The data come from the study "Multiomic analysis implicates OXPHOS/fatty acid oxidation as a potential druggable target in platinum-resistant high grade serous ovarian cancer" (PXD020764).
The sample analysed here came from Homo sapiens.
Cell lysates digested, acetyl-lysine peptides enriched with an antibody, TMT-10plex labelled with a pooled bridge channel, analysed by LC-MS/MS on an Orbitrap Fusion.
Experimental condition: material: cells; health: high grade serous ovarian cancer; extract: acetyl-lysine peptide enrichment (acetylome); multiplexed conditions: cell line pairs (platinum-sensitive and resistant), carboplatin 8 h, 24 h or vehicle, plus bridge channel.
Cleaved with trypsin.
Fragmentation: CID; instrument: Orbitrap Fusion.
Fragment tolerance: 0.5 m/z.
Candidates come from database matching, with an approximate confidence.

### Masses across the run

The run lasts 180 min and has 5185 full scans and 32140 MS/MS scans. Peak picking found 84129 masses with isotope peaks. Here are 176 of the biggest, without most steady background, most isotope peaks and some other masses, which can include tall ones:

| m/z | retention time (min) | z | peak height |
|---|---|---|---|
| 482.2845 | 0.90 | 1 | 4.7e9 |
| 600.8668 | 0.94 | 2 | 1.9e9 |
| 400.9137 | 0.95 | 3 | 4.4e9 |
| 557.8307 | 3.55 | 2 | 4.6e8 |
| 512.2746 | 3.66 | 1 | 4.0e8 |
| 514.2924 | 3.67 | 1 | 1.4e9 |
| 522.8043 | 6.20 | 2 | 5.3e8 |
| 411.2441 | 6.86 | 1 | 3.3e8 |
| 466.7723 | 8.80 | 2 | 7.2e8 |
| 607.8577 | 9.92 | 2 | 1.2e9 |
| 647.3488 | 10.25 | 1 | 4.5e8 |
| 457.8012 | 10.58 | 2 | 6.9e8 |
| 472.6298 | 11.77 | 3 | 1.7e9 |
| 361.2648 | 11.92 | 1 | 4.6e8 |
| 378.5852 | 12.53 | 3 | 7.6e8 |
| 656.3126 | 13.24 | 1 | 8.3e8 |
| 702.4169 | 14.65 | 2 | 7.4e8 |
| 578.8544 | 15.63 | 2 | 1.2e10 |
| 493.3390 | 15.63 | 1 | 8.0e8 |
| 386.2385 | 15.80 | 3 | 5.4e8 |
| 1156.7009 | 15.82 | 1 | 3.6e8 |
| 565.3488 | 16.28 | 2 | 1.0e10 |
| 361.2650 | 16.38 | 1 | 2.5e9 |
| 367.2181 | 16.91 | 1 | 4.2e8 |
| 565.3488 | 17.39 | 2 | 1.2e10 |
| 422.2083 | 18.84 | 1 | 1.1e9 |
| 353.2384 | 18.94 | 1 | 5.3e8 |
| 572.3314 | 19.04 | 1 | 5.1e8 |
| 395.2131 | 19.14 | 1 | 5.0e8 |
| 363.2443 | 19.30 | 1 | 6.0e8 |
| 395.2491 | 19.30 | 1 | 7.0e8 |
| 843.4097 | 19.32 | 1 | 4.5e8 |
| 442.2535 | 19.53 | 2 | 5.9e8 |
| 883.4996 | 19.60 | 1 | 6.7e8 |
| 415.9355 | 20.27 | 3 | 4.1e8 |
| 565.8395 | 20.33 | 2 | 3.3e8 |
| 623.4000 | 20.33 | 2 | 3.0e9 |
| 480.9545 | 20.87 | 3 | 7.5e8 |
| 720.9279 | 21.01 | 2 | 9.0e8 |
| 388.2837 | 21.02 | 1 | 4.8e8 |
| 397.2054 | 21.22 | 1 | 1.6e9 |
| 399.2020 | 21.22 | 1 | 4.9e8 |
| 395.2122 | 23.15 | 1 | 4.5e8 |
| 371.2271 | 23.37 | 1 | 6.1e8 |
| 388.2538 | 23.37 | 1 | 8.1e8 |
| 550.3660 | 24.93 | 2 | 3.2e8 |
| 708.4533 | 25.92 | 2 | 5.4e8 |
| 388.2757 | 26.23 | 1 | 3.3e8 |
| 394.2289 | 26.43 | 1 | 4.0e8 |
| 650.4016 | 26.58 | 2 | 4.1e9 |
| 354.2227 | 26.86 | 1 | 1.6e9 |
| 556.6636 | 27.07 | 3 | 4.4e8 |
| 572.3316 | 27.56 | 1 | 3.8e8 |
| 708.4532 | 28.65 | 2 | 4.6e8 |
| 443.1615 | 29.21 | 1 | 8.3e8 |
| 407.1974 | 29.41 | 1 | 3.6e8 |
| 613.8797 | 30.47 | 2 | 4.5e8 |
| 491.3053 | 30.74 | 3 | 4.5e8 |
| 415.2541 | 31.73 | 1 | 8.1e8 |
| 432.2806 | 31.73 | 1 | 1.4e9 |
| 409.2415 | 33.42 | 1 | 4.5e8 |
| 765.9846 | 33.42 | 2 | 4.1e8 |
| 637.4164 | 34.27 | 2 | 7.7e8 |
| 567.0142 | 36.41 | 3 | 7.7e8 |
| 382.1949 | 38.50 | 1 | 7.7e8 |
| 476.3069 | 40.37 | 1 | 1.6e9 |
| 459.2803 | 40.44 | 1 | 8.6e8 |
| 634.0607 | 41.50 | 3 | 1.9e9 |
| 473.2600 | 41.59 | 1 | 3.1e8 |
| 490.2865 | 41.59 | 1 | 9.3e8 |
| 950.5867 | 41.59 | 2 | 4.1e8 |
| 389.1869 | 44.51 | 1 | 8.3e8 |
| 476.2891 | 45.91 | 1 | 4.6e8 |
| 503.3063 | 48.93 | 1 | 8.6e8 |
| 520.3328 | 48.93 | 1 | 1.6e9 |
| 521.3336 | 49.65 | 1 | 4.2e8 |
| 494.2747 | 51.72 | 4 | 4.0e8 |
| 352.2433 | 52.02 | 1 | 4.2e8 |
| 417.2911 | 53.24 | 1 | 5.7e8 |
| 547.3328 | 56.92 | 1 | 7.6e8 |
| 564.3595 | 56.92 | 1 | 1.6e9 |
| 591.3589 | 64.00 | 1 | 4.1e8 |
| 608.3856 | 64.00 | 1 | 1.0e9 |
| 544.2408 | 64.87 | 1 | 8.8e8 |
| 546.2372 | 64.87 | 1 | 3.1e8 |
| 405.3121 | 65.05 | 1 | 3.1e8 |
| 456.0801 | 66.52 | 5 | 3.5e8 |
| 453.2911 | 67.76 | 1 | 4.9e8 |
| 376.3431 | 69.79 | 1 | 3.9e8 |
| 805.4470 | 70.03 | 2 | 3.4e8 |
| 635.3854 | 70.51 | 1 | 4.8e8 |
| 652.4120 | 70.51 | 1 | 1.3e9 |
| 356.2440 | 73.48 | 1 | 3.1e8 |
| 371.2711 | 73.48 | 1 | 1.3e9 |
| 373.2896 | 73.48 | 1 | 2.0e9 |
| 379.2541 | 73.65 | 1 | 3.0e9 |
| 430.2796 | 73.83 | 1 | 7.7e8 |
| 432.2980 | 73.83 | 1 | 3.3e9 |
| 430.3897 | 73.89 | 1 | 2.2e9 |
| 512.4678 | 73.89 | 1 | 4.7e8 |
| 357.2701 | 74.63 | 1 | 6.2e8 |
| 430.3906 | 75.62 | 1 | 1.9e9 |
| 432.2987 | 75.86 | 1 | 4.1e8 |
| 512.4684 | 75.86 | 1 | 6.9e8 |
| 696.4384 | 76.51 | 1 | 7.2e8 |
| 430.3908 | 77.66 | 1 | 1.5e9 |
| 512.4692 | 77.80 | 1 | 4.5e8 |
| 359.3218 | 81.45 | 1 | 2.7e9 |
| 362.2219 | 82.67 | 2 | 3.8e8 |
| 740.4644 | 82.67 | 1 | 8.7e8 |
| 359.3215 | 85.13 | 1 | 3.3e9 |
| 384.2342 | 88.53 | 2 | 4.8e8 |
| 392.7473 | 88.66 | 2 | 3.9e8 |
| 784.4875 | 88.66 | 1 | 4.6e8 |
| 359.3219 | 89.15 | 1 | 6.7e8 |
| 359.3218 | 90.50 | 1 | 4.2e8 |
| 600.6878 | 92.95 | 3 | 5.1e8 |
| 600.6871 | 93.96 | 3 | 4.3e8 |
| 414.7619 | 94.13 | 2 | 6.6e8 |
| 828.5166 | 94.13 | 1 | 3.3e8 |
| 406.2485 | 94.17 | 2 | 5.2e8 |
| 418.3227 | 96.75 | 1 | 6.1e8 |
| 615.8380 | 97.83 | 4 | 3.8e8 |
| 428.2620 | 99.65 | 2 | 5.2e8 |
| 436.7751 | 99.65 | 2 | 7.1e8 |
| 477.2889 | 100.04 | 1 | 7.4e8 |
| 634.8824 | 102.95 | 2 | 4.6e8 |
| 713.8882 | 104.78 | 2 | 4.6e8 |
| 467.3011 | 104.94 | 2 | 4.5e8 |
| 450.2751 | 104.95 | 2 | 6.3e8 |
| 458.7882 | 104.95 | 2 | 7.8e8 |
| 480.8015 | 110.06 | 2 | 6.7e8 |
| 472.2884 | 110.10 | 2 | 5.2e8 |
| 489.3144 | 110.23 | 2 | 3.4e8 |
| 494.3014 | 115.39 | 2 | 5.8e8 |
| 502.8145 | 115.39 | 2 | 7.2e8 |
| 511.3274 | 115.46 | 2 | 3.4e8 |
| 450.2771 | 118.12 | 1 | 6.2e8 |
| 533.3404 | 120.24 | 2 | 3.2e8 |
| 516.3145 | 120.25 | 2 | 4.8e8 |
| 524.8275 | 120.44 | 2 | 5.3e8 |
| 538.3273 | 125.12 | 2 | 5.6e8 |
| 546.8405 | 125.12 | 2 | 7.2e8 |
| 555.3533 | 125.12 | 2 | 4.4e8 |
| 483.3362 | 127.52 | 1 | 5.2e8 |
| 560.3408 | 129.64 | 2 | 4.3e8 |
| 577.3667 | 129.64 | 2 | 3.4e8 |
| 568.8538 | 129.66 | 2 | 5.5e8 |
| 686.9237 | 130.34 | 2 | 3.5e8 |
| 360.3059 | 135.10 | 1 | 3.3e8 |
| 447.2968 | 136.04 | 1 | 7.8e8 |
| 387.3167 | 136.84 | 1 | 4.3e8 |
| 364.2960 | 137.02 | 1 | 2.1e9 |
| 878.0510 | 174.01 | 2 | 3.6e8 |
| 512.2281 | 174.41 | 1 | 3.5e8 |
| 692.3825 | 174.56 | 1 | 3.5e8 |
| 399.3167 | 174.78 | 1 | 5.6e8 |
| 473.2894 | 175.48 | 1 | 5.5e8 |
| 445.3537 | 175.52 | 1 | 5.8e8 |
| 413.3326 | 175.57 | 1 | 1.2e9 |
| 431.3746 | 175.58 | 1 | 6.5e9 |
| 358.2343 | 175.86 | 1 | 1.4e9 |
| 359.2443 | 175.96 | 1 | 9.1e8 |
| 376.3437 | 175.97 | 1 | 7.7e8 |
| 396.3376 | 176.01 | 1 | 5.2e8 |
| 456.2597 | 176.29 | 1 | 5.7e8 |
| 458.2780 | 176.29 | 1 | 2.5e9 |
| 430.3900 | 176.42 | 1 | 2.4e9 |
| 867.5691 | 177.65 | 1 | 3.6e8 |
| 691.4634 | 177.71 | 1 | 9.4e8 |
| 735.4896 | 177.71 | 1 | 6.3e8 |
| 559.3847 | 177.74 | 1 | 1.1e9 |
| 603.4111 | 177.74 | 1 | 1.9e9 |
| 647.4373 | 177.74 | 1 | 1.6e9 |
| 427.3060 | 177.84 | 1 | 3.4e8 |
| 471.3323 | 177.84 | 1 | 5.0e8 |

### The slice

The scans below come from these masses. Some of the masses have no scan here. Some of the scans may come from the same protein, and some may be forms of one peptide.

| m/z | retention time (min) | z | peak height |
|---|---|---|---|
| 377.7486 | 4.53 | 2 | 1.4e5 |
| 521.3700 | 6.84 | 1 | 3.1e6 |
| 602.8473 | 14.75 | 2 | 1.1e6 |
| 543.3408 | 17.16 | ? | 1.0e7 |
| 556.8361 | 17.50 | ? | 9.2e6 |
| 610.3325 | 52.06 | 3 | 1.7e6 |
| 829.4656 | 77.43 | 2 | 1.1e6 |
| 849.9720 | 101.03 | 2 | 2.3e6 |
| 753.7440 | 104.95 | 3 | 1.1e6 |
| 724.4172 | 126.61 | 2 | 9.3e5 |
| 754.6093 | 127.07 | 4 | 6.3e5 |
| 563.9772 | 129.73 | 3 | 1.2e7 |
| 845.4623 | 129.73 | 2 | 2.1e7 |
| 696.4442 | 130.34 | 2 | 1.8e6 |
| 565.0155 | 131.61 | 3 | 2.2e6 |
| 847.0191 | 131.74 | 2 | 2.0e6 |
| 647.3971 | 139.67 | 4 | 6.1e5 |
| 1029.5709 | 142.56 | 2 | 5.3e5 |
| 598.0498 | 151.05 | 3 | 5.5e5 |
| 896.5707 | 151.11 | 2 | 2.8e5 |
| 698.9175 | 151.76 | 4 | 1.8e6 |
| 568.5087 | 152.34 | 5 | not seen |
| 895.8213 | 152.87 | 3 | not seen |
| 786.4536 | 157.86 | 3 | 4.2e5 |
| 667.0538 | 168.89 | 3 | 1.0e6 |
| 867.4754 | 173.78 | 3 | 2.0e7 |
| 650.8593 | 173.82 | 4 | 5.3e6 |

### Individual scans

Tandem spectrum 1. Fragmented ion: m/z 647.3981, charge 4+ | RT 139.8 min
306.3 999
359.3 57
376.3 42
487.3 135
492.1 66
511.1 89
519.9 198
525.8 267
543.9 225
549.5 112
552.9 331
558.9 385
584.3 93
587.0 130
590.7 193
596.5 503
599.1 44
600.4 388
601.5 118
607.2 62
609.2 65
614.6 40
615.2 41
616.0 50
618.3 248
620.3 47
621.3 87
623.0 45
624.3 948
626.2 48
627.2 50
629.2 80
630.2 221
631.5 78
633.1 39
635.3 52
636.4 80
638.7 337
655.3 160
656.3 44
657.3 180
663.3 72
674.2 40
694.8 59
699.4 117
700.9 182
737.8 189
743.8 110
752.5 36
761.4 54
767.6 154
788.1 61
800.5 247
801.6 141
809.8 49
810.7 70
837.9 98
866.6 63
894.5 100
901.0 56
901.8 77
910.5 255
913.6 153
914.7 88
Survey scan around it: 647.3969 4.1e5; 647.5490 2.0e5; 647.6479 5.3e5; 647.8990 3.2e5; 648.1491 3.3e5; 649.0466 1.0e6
Annotated peaks:
| m/z | ion |
|---|---|
| 359.3 | y(3) |
| 487.3 | y(4) |
| 558.9 | b(14)+++ |
| 584.3 | b(4) |
| 596.5 | b(15)+++ |
| 600.4 | y(5) |
| 601.5 | y(5) M+1 |
| 655.3 | b(5) |
| 656.3 | b(5) M+1 |
| 699.4 | y(6) |
| 752.5 | y(13)++ |
| 788.1 | b(13)++ |
| 800.5 | y(7) |
| 801.6 | y(7) M+1 |
| 866.6 | y(15)++ |
| 910.5 | y(16)++ |
| 913.6 | y(8) |
| 914.7 | y(8) M+1 |
Possible identities:
  (+229.16)-ALGLAISLDRPHTVLTVIQAIR, near certain
Protein: Transducin beta-like protein 3 (TBL3, Q12788)

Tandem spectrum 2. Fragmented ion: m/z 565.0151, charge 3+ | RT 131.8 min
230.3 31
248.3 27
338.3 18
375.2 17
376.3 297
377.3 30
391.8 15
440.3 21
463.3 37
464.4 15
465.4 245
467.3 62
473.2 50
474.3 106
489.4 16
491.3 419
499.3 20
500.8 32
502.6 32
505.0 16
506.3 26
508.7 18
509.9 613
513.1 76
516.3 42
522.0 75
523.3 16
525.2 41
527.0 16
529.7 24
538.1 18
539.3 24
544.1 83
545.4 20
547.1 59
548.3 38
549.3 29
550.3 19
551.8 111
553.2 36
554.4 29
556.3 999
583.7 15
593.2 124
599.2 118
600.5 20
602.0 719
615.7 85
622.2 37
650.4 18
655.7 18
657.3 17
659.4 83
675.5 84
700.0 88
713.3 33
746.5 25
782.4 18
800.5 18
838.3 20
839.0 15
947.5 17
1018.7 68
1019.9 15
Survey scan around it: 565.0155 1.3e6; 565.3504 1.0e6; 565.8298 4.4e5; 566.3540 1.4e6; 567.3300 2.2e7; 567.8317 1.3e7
Annotated peaks:
| m/z | ion |
|---|---|
| 376.3 | y(1) |
| 377.3 | y(1) M+1 |
| 465.4 | b(7)-H2O++ |
| 474.3 | b(7)++ or y(2)-NH3 |
| 491.3 | y(2) |
| 500.8 | b(8)-H2O++ |
| 509.9 | b(8)++ |
| 593.2 | b(10)-H2O++ |
| 600.5 | b(4) |
| 602.0 | b(10)++ |
| 659.4 | b(11)++ |
| 675.5 | y(4) |
| 713.3 | b(5) |
| 746.5 | y(5) |
| 1018.7 | b(8) |
Possible identities:
  (+229.16)-GVLTLSFALADK(+229.16), near certain
Protein: Phosphopentomutase (PGM2, Q96G03)

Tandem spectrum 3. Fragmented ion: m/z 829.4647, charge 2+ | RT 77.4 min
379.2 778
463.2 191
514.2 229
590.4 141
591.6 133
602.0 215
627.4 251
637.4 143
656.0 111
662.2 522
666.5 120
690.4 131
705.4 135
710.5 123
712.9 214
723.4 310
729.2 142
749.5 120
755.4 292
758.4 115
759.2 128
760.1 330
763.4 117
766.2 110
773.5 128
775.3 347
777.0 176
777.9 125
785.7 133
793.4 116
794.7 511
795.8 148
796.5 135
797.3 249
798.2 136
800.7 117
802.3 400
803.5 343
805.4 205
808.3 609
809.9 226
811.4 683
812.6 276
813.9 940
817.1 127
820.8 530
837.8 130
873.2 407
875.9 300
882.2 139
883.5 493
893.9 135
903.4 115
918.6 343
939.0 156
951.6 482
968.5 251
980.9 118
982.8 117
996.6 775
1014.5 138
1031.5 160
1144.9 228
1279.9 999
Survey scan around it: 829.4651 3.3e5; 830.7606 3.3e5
Annotated peaks:
| m/z | ion |
|---|---|
| 379.2 | y(3) |
| 514.2 | b(2) |
| 627.4 | b(3) |
| 662.2 | y(6) |
| 755.4 | b(4) |
| 758.4 | y(7)-NH3 |
| 775.3 | y(7) |
| 820.8 | prec-H2O++ |
| 883.5 | b(5) |
| 903.4 | y(8) |
| 996.6 | b(6) |
| 1014.5 | y(9)-NH3 |
| 1031.5 | y(9) |
| 1279.9 | b(9) |
Possible identities:
  (+229.16)-NK(+42.01)LQQLPADFGR, near certain
Protein: Leucine-rich repeat-containing protein 59 (LRRC59, Q96AG4)

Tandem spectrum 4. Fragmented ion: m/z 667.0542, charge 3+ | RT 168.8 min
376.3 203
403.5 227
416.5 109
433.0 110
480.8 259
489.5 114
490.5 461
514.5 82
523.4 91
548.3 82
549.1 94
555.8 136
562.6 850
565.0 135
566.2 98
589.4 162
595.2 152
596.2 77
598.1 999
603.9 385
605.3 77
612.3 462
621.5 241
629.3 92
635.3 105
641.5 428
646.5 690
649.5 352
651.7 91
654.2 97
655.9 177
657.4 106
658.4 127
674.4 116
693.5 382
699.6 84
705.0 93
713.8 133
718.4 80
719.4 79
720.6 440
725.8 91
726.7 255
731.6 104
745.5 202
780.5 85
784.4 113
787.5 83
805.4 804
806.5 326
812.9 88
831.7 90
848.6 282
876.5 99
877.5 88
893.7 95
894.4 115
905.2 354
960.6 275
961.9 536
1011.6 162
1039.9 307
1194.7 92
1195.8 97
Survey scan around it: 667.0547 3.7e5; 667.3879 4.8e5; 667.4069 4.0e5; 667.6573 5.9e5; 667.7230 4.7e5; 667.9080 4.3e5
Annotated peaks:
| m/z | ion |
|---|---|
| 403.5 | y(7)++ |
| 562.6 | b(7)++ |
| 595.2 | y(5) |
| 596.2 | y(5) M+1 |
| 598.1 | b(8)++ |
| 605.3 | b(3) |
| 641.5 | y(11)++ |
| 646.5 | b(9)++ |
| 718.4 | b(4) |
| 731.6 | b(11)++ |
| 805.4 | y(7) |
| 806.5 | y(7) M+1 |
| 831.7 | b(13)++ or b(5) |
| 876.5 | y(8) |
| 960.6 | b(6) |
| 1194.7 | b(8) |
Possible identities:
  (+229.16)-VYLILEYAPLGTVYR, near certain
Protein: Aurora kinase A (AURKA, O14965)

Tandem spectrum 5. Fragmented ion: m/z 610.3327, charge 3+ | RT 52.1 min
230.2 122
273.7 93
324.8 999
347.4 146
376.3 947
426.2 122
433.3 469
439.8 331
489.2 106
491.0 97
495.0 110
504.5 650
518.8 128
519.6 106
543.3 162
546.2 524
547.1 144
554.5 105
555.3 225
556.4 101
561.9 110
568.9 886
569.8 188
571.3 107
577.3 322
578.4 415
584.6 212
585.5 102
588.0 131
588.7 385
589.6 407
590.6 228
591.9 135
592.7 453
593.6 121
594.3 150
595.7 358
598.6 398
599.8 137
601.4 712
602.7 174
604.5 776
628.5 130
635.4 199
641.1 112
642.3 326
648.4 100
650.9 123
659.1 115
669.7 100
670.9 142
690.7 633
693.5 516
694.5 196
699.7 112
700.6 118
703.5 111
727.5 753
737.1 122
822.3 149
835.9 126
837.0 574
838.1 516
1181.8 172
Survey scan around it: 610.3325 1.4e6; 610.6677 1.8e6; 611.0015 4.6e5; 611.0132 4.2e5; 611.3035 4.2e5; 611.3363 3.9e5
Annotated peaks:
| m/z | ion |
|---|---|
| 273.7 | y(2)++ |
| 324.8 | b(3)++ |
| 347.4 | y(3)++ |
| 376.3 | y(1) |
| 433.3 | y(8)+++ |
| 439.8 | b(5)++ |
| 504.5 | b(6)++ |
| 546.2 | y(2) |
| 547.1 | y(2) M+1 |
| 568.9 | b(7)++ |
| 604.5 | prec-H2O+++ |
| 642.3 | b(8)++ |
| 648.4 | b(3) |
| 693.5 | y(3) |
| 694.5 | y(3) M+1 |
| 727.5 | b(9)++ |
| 822.3 | y(4) |
| 1181.8 | y(7) |
Possible identities:
  (+229.16)-RFDTEEEFK(+42.01)K(+229.16), near certain
Protein: Arginine--tRNA ligase, cytoplasmic (RARS1, P54136)

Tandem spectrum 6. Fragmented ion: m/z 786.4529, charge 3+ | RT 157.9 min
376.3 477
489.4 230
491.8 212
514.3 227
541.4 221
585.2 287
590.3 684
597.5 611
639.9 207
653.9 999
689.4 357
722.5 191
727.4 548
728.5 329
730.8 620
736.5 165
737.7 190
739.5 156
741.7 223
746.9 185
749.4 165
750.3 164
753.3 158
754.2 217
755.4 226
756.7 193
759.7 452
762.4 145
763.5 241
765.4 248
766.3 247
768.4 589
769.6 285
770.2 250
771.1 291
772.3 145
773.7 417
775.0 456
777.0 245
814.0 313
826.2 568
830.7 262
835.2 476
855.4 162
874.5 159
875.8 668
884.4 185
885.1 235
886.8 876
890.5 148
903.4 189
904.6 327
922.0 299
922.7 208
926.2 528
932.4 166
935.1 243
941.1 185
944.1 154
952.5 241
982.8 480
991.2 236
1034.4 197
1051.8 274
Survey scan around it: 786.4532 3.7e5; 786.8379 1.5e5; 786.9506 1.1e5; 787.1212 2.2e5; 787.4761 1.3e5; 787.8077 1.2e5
Annotated peaks:
| m/z | ion |
|---|---|
| 376.3 | y(1) |
| 489.4 | y(2) |
| 590.3 | y(3) |
| 597.5 | b(8)++ |
| 639.9 | y(9)++ |
| 653.9 | b(9)++ |
| 689.4 | y(4) |
| 727.4 | b(10)++ |
| 835.2 | b(12)++ |
| 884.4 | b(13)++ |
| 904.6 | y(6) |
| 926.2 | b(14)-H2O++ |
| 935.1 | b(14)++ |
Possible identities:
  (+229.16)-VFGVHYFNIFNTVTLK(+229.16), near certain
Protein: RecQ-like DNA helicase BLM (BLM, P54132)

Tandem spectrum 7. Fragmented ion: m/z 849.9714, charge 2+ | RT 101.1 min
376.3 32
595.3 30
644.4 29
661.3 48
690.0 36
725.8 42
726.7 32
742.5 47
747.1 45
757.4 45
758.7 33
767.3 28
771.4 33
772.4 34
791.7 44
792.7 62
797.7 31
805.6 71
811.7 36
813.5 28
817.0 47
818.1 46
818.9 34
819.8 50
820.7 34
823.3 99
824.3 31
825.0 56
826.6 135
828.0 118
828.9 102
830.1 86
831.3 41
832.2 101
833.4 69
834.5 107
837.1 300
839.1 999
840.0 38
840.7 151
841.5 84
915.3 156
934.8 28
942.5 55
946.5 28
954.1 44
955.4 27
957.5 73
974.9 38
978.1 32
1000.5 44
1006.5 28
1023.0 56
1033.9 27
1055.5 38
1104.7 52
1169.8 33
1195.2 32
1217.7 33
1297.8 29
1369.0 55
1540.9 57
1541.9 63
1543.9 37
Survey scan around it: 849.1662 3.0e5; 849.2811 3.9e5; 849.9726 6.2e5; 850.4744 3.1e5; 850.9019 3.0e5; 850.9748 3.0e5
Annotated peaks:
| m/z | ion |
|---|---|
| 595.3 | y(5) |
| 644.4 | b(4) |
| 742.5 | y(6) |
| 757.4 | b(5) |
| 826.6 | b(6)-H2O |
| 840.7 | prec-H2O++ |
| 942.5 | y(8) |
| 957.5 | b(7) |
| 1055.5 | y(9) |
| 1104.7 | b(8) |
| 1169.8 | y(10) |
| 1217.7 | b(9) |
| 1297.8 | y(11) |
Possible identities:
  (+229.16)-TAQNLSIFLGSYR, near certain
Protein: Protein diaphanous homolog 2 (DIAPH2, O60879)

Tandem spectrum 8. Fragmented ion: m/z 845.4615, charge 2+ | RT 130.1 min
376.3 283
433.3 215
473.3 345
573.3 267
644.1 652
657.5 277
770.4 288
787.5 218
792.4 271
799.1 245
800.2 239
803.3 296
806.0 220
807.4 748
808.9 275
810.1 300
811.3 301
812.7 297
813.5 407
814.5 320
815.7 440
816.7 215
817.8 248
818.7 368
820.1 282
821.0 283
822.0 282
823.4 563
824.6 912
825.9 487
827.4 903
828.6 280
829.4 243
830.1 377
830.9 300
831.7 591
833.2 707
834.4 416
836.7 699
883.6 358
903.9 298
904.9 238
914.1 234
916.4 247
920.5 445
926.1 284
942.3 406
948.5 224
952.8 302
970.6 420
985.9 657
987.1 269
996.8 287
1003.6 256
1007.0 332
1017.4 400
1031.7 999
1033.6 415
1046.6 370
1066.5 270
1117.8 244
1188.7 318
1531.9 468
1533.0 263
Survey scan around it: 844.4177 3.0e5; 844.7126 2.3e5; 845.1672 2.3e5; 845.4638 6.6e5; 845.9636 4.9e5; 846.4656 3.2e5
Annotated peaks:
| m/z | ion |
|---|---|
| 433.3 | y(7)-H2O++ |
| 573.3 | b(4) |
| 657.5 | y(5) |
| 770.4 | y(6) |
| 807.4 | b(6) |
| 836.7 | prec-H2O++ |
| 883.6 | y(7) |
| 920.5 | b(7) |
| 1033.6 | b(8) |
| 1046.6 | y(8) |
| 1117.8 | y(9) |
| 1188.7 | y(10) |
Possible identities:
  (+229.16)-GNTAAYLLYAFTR, near certain
Protein: Arginine--tRNA ligase, cytoplasmic (RARS1, P54136)

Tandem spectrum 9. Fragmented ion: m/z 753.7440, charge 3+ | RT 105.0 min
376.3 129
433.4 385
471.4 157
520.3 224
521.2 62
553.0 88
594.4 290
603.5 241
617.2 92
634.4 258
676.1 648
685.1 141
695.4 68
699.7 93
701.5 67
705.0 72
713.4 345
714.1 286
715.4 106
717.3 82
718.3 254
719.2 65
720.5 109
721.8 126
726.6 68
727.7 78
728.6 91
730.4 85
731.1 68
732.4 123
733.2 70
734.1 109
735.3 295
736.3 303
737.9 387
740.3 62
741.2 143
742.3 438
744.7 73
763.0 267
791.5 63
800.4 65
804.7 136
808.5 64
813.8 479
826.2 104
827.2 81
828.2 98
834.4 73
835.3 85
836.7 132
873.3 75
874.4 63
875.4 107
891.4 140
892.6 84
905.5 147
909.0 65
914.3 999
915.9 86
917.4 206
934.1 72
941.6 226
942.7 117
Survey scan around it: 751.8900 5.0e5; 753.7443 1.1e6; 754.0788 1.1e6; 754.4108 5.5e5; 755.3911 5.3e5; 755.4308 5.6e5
Annotated peaks:
| m/z | ion |
|---|---|
| 376.3 | y(1) |
| 433.4 | y(2) |
| 520.3 | y(3) |
| 521.2 | y(3) M+1 |
| 603.5 | b(8)++ |
| 634.4 | y(4) |
| 676.1 | b(9)-H2O++ |
| 685.1 | b(9)++ |
| 713.4 | b(10)++ |
| 715.4 | b(4) |
| 735.3 | y(5) |
| 763.0 | b(11)++ |
| 800.4 | a(5) |
| 813.8 | b(12)++ |
| 834.4 | y(6) |
| 891.4 | y(7) |
| 892.6 | y(7) M+1 |
| 914.3 | b(14)++ |
| 941.6 | b(6) |
Possible identities:
  (+229.16)-GQNWLIYTYGVTNSGK(+229.16), near certain
Protein: Kinesin-like protein KIF20A (KIF20A, O95235)

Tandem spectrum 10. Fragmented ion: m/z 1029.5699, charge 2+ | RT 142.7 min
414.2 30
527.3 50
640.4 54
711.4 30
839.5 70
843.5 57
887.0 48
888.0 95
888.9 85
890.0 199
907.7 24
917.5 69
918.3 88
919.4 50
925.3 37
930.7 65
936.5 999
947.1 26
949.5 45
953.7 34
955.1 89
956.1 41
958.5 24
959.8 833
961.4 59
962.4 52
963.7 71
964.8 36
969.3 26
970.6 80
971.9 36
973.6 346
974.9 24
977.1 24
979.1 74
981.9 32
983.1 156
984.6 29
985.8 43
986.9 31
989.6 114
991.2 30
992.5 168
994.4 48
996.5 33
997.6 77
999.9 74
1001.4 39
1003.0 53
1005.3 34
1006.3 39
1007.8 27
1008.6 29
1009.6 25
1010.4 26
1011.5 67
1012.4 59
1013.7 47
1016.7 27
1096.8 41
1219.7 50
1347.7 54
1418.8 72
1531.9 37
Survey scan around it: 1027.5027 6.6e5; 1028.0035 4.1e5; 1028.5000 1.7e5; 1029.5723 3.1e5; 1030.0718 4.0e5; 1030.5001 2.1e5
Annotated peaks:
| m/z | ion |
|---|---|
| 414.2 | b(2) |
| 527.3 | b(3) |
| 640.4 | b(4) |
| 711.4 | b(5) |
| 839.5 | b(6) |
| 1007.8 | b(7)-H2O |
| 1008.6 | b(7)-NH3 |
| 1096.8 | b(8) |
| 1219.7 | y(10) |
| 1347.7 | y(11) |
| 1418.8 | y(12) |
| 1531.9 | y(13) |
Possible identities:
  (+229.16)-ALLLAQWAWQEGSVTR, very likely
Protein: Transducin beta-like protein 3 (TBL3, Q12788)

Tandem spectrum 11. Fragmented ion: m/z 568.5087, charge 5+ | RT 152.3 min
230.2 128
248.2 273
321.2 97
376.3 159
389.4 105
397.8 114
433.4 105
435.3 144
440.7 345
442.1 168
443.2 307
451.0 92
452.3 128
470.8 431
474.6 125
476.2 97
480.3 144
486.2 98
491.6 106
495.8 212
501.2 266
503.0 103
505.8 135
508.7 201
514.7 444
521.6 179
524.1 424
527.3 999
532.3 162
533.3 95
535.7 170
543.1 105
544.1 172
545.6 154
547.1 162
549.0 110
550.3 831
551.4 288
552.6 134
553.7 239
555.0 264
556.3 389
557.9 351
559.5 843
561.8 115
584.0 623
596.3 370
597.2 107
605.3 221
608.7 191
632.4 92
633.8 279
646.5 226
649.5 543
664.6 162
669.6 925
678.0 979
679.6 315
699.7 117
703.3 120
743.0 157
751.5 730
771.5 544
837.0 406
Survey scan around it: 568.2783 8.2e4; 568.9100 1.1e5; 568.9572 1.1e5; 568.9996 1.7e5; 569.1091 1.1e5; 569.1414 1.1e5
Annotated peaks:
| m/z | ion |
|---|---|
| 376.3 | y(1) |
| 433.4 | b(6)++ |
| 555.0 | b(8)++ |
| 584.0 | y(8)++ |
| 605.3 | b(9)++ |
| 649.5 | y(9)++ |
| 669.6 | b(10)++ |
| 678.0 | y(10)++ |
| 751.5 | y(11)++ |
| 771.5 | b(12)++ |
| 837.0 | b(13)++ |
Possible identities:
  (+229.16)-LNHVGDWGTQFGMLIAHLQDK(+229.16), near certain
Protein: Arginine--tRNA ligase, cytoplasmic (RARS1, P54136)

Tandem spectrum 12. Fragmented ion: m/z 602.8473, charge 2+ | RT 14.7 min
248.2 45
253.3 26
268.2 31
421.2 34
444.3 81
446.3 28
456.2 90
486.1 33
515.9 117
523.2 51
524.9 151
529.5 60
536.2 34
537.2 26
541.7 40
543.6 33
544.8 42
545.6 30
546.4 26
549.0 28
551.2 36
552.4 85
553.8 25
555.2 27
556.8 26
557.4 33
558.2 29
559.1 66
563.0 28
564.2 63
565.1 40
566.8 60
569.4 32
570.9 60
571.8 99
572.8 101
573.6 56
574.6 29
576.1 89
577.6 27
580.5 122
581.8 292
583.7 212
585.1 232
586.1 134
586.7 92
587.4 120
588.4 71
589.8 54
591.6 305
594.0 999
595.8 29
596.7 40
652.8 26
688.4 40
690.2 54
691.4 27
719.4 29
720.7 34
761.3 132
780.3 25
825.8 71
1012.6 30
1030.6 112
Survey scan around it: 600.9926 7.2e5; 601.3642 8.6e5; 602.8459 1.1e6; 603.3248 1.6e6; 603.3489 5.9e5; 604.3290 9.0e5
Annotated peaks: none made
Possible identities: none found

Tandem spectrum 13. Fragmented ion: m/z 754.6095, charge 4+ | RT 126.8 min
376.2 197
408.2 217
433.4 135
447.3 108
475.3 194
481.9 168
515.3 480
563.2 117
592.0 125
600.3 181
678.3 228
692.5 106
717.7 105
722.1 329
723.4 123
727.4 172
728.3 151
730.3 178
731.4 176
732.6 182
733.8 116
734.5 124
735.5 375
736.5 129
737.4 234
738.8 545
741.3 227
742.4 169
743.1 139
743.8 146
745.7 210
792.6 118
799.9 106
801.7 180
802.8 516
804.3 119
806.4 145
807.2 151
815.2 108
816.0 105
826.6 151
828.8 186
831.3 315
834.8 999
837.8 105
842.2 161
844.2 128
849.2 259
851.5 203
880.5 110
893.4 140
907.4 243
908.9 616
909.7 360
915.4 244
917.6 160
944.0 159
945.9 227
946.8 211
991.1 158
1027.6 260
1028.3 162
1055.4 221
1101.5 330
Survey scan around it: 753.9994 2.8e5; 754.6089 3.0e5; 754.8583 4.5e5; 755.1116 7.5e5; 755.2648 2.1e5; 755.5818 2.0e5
Annotated peaks:
| m/z | ion |
|---|---|
| 408.2 | b(5)++ |
| 475.3 | y(3) |
| 481.9 | b(6)++ |
| 515.3 | b(3) |
| 563.2 | y(14)+++ or b(7)++ |
| 592.0 | b(8)++ |
| 678.3 | b(4) |
| 735.5 | y(5) or b(11)-H2O++ |
| 806.4 | y(6) |
| 834.8 | y(20)+++ or y(14)-H2O++ |
| 844.2 | y(14)++ |
| 851.5 | b(13)++ |
| 907.4 | y(7) |
| 908.9 | b(14)++ |
| 917.6 | y(15)++ |
| 945.9 | y(16)++ |
| 1027.6 | y(17)++ |
Possible identities:
  (+229.16)-LGDYHFYGFGTDVDYETAFIHYR, near certain
Protein: Protein sel-1 homolog 1 (SEL1L, Q9UBV2)

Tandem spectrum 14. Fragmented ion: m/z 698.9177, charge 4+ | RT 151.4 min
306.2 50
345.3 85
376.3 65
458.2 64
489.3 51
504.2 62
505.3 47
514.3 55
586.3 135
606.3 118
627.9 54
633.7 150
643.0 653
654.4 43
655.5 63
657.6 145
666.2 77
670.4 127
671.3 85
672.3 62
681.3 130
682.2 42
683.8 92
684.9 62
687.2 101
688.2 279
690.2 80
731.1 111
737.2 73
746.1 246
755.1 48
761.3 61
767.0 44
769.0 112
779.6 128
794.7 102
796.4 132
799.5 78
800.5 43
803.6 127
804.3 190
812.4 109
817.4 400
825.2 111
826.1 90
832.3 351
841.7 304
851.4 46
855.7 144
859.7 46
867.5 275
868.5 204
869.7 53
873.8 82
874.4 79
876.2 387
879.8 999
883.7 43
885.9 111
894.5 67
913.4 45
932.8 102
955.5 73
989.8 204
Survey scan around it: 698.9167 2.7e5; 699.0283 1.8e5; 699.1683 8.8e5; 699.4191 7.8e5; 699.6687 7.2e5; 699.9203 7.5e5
Annotated peaks:
| m/z | ion |
|---|---|
| 345.3 | b(1) |
| 458.2 | b(2) |
| 586.3 | b(3) |
| 654.4 | y(6)-NH3 |
| 799.5 | b(5) |
| 800.5 | b(5) M+1 |
| 812.4 | b(12)++ |
| 867.5 | y(8) |
| 873.8 | b(21)+++ |
| 885.9 | b(13)++ |
| 913.4 | b(6) |
Possible identities:
  (+229.16)-DLQNVNITLRILFRPVASQLPR, near certain
Protein: Prohibitin 1 (PHB1, P35232)

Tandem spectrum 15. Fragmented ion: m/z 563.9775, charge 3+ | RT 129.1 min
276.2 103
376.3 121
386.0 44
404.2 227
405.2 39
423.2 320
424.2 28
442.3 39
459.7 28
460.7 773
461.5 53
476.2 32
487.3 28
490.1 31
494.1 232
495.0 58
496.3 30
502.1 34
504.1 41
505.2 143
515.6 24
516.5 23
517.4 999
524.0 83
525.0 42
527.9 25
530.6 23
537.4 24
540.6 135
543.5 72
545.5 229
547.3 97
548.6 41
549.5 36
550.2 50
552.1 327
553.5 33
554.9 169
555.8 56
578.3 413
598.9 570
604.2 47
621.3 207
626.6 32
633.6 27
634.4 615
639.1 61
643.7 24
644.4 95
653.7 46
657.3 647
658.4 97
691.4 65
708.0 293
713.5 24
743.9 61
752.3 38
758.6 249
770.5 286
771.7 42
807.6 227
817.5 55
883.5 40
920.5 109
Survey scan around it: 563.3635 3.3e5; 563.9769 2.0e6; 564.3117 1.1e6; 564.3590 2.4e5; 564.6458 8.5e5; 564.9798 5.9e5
The same neutral mass as scan 8, in a different charge state. The peaks in common include scan 8's b(7), y(5), y(6) and y(7).
Annotated peaks:
| m/z | ion |
|---|---|
| 276.2 | y(2) |
| 404.2 | b(6)++ |
| 423.2 | y(3) |
| 424.2 | y(3) M+1 |
| 442.3 | y(7)++ |
| 460.7 | b(7)++ |
| 476.2 | y(4)-H2O |
| 517.4 | b(8)++ |
| 524.0 | y(8)++ |
| 598.9 | b(9)++ |
| 634.4 | b(10)++ |
| 644.4 | b(5) |
| 657.3 | y(5) |
| 658.4 | y(5) M+1 |
| 708.0 | b(11)++ |
| 758.6 | b(12)++ |
| 770.5 | y(6) |
| 771.7 | y(6) M+1 |
| 883.5 | y(7) |
| 920.5 | b(7) |
Possible identities:
  (+229.16)-GNTAAYLLYAFTR, near certain
Protein: Arginine--tRNA ligase, cytoplasmic (RARS1, P54136)

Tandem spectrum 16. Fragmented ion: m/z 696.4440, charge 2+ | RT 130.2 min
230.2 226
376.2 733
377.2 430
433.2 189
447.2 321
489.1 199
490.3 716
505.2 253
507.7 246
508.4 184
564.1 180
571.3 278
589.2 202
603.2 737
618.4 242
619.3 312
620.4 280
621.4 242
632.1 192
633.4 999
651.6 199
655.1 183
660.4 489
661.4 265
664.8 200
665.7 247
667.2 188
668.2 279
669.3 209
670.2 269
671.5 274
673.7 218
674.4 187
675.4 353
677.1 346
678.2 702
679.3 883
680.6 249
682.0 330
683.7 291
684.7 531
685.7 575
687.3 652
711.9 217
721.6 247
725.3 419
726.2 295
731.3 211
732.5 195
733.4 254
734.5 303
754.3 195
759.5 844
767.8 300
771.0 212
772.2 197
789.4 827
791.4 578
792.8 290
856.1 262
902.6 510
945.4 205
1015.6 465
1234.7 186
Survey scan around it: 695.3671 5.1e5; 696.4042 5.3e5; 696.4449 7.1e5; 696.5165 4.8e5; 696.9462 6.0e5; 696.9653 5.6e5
Annotated peaks:
| m/z | ion |
|---|---|
| 376.2 | y(1) |
| 447.2 | y(2) |
| 490.3 | b(2) |
| 508.4 | y(7)++ |
| 633.4 | y(3) |
| 660.4 | b(4) |
| 661.4 | b(4) M+1 |
| 687.3 | prec-H2O++ |
| 759.5 | b(5) |
| 789.4 | y(5) |
| 902.6 | y(6) |
| 945.4 | b(6) |
| 1015.6 | y(7) |
Possible identities:
  (+229.16)-FLLGVWAK(+229.16), near certain
Protein: Pre-mRNA-splicing factor 18 (PRPF18, Q99633)

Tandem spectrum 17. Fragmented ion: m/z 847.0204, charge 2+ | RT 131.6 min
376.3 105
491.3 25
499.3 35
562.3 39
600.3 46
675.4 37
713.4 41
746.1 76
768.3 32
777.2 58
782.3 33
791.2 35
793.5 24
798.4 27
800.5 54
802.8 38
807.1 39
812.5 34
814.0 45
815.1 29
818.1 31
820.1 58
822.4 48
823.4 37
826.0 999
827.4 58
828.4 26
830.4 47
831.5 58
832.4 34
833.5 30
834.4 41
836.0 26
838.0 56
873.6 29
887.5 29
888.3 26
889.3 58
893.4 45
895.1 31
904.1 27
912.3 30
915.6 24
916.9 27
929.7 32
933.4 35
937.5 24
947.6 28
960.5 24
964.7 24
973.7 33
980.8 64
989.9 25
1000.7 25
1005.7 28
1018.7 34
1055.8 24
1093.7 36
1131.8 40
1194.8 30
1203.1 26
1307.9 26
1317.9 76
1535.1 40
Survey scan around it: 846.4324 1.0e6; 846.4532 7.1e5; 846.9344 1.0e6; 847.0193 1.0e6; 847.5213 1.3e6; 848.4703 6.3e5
The same neutral mass as scan 2, at another charge and at about the same time. The peaks in common include that scan's b(4), b(5), b(8), y(1), y(2) and y(4).
Annotated peaks:
| m/z | ion |
|---|---|
| 376.3 | y(1) |
| 491.3 | y(2) |
| 499.3 | b(3) |
| 562.3 | y(3) |
| 600.3 | b(4) |
| 675.4 | y(4) |
| 713.4 | b(5) |
| 800.5 | b(6) |
| 893.4 | y(6) |
| 947.6 | b(7) |
| 1000.7 | b(8)-H2O |
| 1018.7 | b(8) |
| 1093.7 | y(8) |
| 1131.8 | b(9) |
| 1307.9 | y(10) |
| 1317.9 | b(11) |
Possible identities:
  (+229.16)-GVLTLSFALADK(+229.16), near certain
Protein: Phosphopentomutase (PGM2, Q96G03)

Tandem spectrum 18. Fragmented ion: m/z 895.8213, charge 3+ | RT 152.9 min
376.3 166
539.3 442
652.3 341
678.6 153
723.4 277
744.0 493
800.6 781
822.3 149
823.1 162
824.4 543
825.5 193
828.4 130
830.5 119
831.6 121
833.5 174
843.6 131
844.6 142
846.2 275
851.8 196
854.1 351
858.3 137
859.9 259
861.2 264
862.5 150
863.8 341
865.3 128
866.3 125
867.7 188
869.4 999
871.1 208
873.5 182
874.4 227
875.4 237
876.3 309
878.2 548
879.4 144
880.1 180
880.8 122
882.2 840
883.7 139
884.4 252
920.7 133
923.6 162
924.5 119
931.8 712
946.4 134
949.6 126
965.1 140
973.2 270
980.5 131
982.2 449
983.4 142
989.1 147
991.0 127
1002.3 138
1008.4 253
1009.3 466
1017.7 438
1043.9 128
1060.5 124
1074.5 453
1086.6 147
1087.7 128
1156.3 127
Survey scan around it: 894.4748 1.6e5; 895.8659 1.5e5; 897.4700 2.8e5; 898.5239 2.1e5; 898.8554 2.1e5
Annotated peaks:
| m/z | ion |
|---|---|
| 376.3 | y(1) |
| 539.3 | y(2) |
| 652.3 | y(3) |
| 678.6 | b(9)++ |
| 723.4 | y(4) |
| 744.0 | b(10)++ |
| 800.6 | b(11)++ |
| 824.4 | y(5) |
| 825.5 | y(5) M+1 |
| 828.4 | b(5) |
| 882.2 | b(12)++ |
| 923.6 | y(6) |
| 924.5 | y(6) M+1 |
| 931.8 | b(13)++ |
| 982.2 | b(14)++ |
| 1017.7 | b(15)++ |
| 1074.5 | b(16)++ |
| 1086.6 | y(7) |
| 1087.7 | y(7) M+1 |
Possible identities:
  (+229.16)-TERPDWQNVMLYVTAIYK(+229.16), near certain
Protein: Cytospin-A (SPECC1L, Q69YQ0)

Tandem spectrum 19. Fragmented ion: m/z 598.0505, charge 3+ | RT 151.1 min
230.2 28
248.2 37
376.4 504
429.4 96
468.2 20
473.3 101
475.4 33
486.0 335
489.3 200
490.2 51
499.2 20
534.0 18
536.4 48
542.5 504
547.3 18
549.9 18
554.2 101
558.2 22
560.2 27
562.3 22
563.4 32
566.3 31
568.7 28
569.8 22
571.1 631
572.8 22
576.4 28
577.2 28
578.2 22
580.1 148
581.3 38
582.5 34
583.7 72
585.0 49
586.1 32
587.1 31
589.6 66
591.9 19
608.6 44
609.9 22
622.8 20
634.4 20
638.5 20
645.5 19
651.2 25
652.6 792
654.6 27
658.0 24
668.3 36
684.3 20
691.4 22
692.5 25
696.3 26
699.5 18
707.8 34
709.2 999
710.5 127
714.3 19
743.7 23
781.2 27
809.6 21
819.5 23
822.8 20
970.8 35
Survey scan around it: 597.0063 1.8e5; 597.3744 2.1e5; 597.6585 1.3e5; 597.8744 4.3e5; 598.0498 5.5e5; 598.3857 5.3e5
Annotated peaks:
| m/z | ion |
|---|---|
| 376.4 | y(1) |
| 429.4 | b(6)++ |
| 486.0 | b(7)++ |
| 489.3 | y(2) |
| 490.2 | y(2) M+1 |
| 542.5 | b(8)++ |
| 571.1 | b(9)++ |
| 652.6 | y(3) or b(10)++ |
| 709.2 | b(11)++ |
| 970.8 | b(7) |
Possible identities:
  (+229.16)-TLQTIALLGYLK(+229.16), near certain
Protein: SWI/SNF-related matrix-associated actin-dependent regulator of chromatin subfamily A member 1 (SMARCA1, P28370)

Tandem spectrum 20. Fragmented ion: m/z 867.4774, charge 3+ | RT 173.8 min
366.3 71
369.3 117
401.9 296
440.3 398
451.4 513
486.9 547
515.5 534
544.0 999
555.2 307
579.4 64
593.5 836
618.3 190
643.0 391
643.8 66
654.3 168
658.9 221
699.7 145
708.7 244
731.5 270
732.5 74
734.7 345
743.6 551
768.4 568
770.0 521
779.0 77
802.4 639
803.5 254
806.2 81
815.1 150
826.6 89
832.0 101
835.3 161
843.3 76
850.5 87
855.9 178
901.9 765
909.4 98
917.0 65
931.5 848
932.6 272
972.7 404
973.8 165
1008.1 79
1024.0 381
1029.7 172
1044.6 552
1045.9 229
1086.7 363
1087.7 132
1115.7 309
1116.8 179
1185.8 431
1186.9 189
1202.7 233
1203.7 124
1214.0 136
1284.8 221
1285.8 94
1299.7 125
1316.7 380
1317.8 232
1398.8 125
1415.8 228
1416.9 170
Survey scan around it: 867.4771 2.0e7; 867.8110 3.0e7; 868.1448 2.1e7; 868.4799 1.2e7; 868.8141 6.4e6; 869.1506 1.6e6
Annotated peaks:
| m/z | ion |
|---|---|
| 366.3 | b(5)++ |
| 369.3 | y(3) |
| 440.3 | y(4) |
| 544.0 | y(16)+++ or b(10)++ |
| 555.2 | y(5) |
| 618.3 | b(4) |
| 643.0 | b(12)++ |
| 654.3 | y(6) |
| 658.9 | y(12)++ |
| 708.7 | y(13)++ |
| 731.5 | b(5) |
| 732.5 | b(5) M+1 |
| 734.7 | b(14)-H2O++ |
| 743.6 | b(14)++ |
| 768.4 | y(7) |
| 770.0 | b(15)-H2O++ |
| 779.0 | b(15)++ |
| 802.4 | b(6) |
| 803.5 | b(6) M+1 |
| 806.2 | y(16)-H2O++ |
| 815.1 | y(16)++ |
| 826.6 | b(16)-H2O++ |
| 850.5 | y(17)++ |
| 917.0 | b(17)++ |
| 931.5 | y(8) |
| 932.6 | y(8) M+1 |
| 972.7 | b(8) |
| 973.8 | b(8) M+1 |
| 1024.0 | b(19)++ |
| 1029.7 | b(9) |
| 1044.6 | y(9) |
| 1086.7 | b(10) |
| 1087.7 | b(10) M+1 |
| 1115.7 | y(10) |
| 1185.8 | b(11) |
| 1186.9 | b(11) M+1 |
| 1202.7 | y(11) |
| 1203.7 | y(11) M+1 |
| 1214.0 | b(23)++ |
| 1284.8 | b(12) |
| 1285.8 | b(12) M+1 |
| 1299.7 | y(12)-NH3 |
| 1316.7 | y(12) |
| 1317.8 | y(12) M+1 |
| 1398.8 | b(13) |
| 1415.8 | y(13) |
| 1416.9 | y(13) M+1 |
Possible identities:
  (+229.16)-FGLALAVAGGVVNSALYNVDAGHR, near certain
Protein: Prohibitin 1 (PHB1, P35232)

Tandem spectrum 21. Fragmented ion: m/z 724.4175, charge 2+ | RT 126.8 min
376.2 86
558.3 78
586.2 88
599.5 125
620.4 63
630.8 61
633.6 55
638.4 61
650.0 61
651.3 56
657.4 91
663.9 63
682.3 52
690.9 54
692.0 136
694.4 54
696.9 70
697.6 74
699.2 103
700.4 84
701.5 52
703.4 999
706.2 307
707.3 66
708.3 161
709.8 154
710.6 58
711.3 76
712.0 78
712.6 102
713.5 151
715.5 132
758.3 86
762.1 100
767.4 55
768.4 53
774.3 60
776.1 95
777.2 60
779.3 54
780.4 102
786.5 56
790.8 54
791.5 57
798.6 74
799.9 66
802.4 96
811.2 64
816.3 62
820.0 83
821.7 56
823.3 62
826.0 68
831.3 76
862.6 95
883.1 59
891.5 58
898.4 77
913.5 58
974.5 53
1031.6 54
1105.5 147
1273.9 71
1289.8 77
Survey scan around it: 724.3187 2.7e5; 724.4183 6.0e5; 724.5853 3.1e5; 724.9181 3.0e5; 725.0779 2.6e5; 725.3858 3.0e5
Annotated peaks:
| m/z | ion |
|---|---|
| 558.3 | a(3) |
| 586.2 | b(3) |
| 657.4 | b(4) |
| 715.5 | prec-H2O++ |
| 774.3 | y(7)-NH3 |
| 786.5 | b(5)-H2O |
| 791.5 | y(7) |
| 862.6 | y(8) |
| 974.5 | b(7) |
| 1105.5 | y(10) |
Possible identities:
  (+229.16)-IGWAFGLGLER, very likely
Protein: Phenylalanine--tRNA ligase, mitochondrial (FARS2, O95363)

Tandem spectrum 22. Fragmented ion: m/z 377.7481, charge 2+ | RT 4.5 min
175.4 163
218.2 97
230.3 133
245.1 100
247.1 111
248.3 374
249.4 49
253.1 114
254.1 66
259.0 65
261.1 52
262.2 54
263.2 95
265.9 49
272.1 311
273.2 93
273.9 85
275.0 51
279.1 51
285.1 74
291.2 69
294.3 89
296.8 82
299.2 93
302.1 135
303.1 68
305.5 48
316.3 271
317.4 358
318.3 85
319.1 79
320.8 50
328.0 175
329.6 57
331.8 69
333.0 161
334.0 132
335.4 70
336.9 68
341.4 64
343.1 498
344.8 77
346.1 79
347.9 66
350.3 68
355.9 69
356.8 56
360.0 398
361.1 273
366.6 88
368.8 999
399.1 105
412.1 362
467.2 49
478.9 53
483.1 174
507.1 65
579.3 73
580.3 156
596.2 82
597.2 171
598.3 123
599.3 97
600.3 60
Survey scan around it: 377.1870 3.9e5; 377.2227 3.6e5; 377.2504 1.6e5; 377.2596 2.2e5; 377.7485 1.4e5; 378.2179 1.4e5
Annotated peaks: none made
Possible identities: no reliable match

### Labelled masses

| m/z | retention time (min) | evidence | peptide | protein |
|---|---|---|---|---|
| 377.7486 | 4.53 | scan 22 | unlabelled | - |
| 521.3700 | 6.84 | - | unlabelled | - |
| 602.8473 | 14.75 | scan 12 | unlabelled | - |
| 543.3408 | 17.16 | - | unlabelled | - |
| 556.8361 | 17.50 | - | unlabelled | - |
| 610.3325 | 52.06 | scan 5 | (+229.16)-RFDTEEEFK(+42.01)K(+229.16) | RARS1 |
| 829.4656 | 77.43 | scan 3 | (+229.16)-NK(+42.01)LQQLPADFGR | LRRC59 |
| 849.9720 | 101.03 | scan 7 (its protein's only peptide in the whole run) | (+229.16)-TAQNLSIFLGSYR | DIAPH2 (rests on one peptide) |
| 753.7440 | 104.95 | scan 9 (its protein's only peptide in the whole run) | (+229.16)-GQNWLIYTYGVTNSGK(+229.16) | KIF20A (rests on one peptide) |
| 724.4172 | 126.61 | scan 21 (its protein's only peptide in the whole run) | (+229.16)-IGWAFGLGLER | FARS2 (rests on one peptide) |
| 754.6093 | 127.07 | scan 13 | (+229.16)-LGDYHFYGFGTDVDYETAFIHYR | SEL1L |
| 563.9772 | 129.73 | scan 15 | (+229.16)-GNTAAYLLYAFTR | RARS1 |
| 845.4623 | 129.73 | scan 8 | (+229.16)-GNTAAYLLYAFTR | RARS1 |
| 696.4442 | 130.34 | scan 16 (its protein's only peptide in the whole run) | (+229.16)-FLLGVWAK(+229.16) | PRPF18 (rests on one peptide) |
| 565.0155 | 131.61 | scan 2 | (+229.16)-GVLTLSFALADK(+229.16) | PGM2 |
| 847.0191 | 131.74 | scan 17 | (+229.16)-GVLTLSFALADK(+229.16) | PGM2 |
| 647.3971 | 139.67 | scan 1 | (+229.16)-ALGLAISLDRPHTVLTVIQAIR | TBL3 |
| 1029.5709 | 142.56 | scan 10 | (+229.16)-ALLLAQWAWQEGSVTR | TBL3 |
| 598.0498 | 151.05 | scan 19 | (+229.16)-TLQTIALLGYLK(+229.16) | SMARCA1 |
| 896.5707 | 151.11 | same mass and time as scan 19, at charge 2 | (+229.16)-TLQTIALLGYLK(+229.16) | SMARCA1 |
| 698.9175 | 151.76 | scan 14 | (+229.16)-DLQNVNITLRILFRPVASQLPR | PHB1 |
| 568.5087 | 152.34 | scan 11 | (+229.16)-LNHVGDWGTQFGMLIAHLQDK(+229.16) | RARS1 |
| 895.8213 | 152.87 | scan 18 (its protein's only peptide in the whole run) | (+229.16)-TERPDWQNVMLYVTAIYK(+229.16) | SPECC1L (rests on one peptide) |
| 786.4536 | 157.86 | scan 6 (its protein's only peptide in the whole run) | (+229.16)-VFGVHYFNIFNTVTLK(+229.16) | BLM (rests on one peptide) |
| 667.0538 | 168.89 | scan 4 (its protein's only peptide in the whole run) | (+229.16)-VYLILEYAPLGTVYR | AURKA (rests on one peptide) |
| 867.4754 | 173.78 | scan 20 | (+229.16)-FGLALAVAGGVVNSALYNVDAGHR | PHB1 |
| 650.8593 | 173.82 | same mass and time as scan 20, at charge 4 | (+229.16)-FGLALAVAGGVVNSALYNVDAGHR | PHB1 |

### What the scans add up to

- Scans 1 and 10: 2 peptides of Transducin beta-like protein 3 (TBL3, Q12788). These scans cover residues 87-102 and 669-690 of its 808 residues.
- Scans 5, 8, 11 and 15: 3 peptides of Arginine--tRNA ligase, cytoplasmic (RARS1, P54136). These scans cover residues 235-255, 279-288 and 528-540 of its 660 residues.
- Scans 14 and 20: 2 peptides of Prohibitin 1 (PHB1, P35232). These scans cover residues 12-35 and 84-105 of its 272 residues.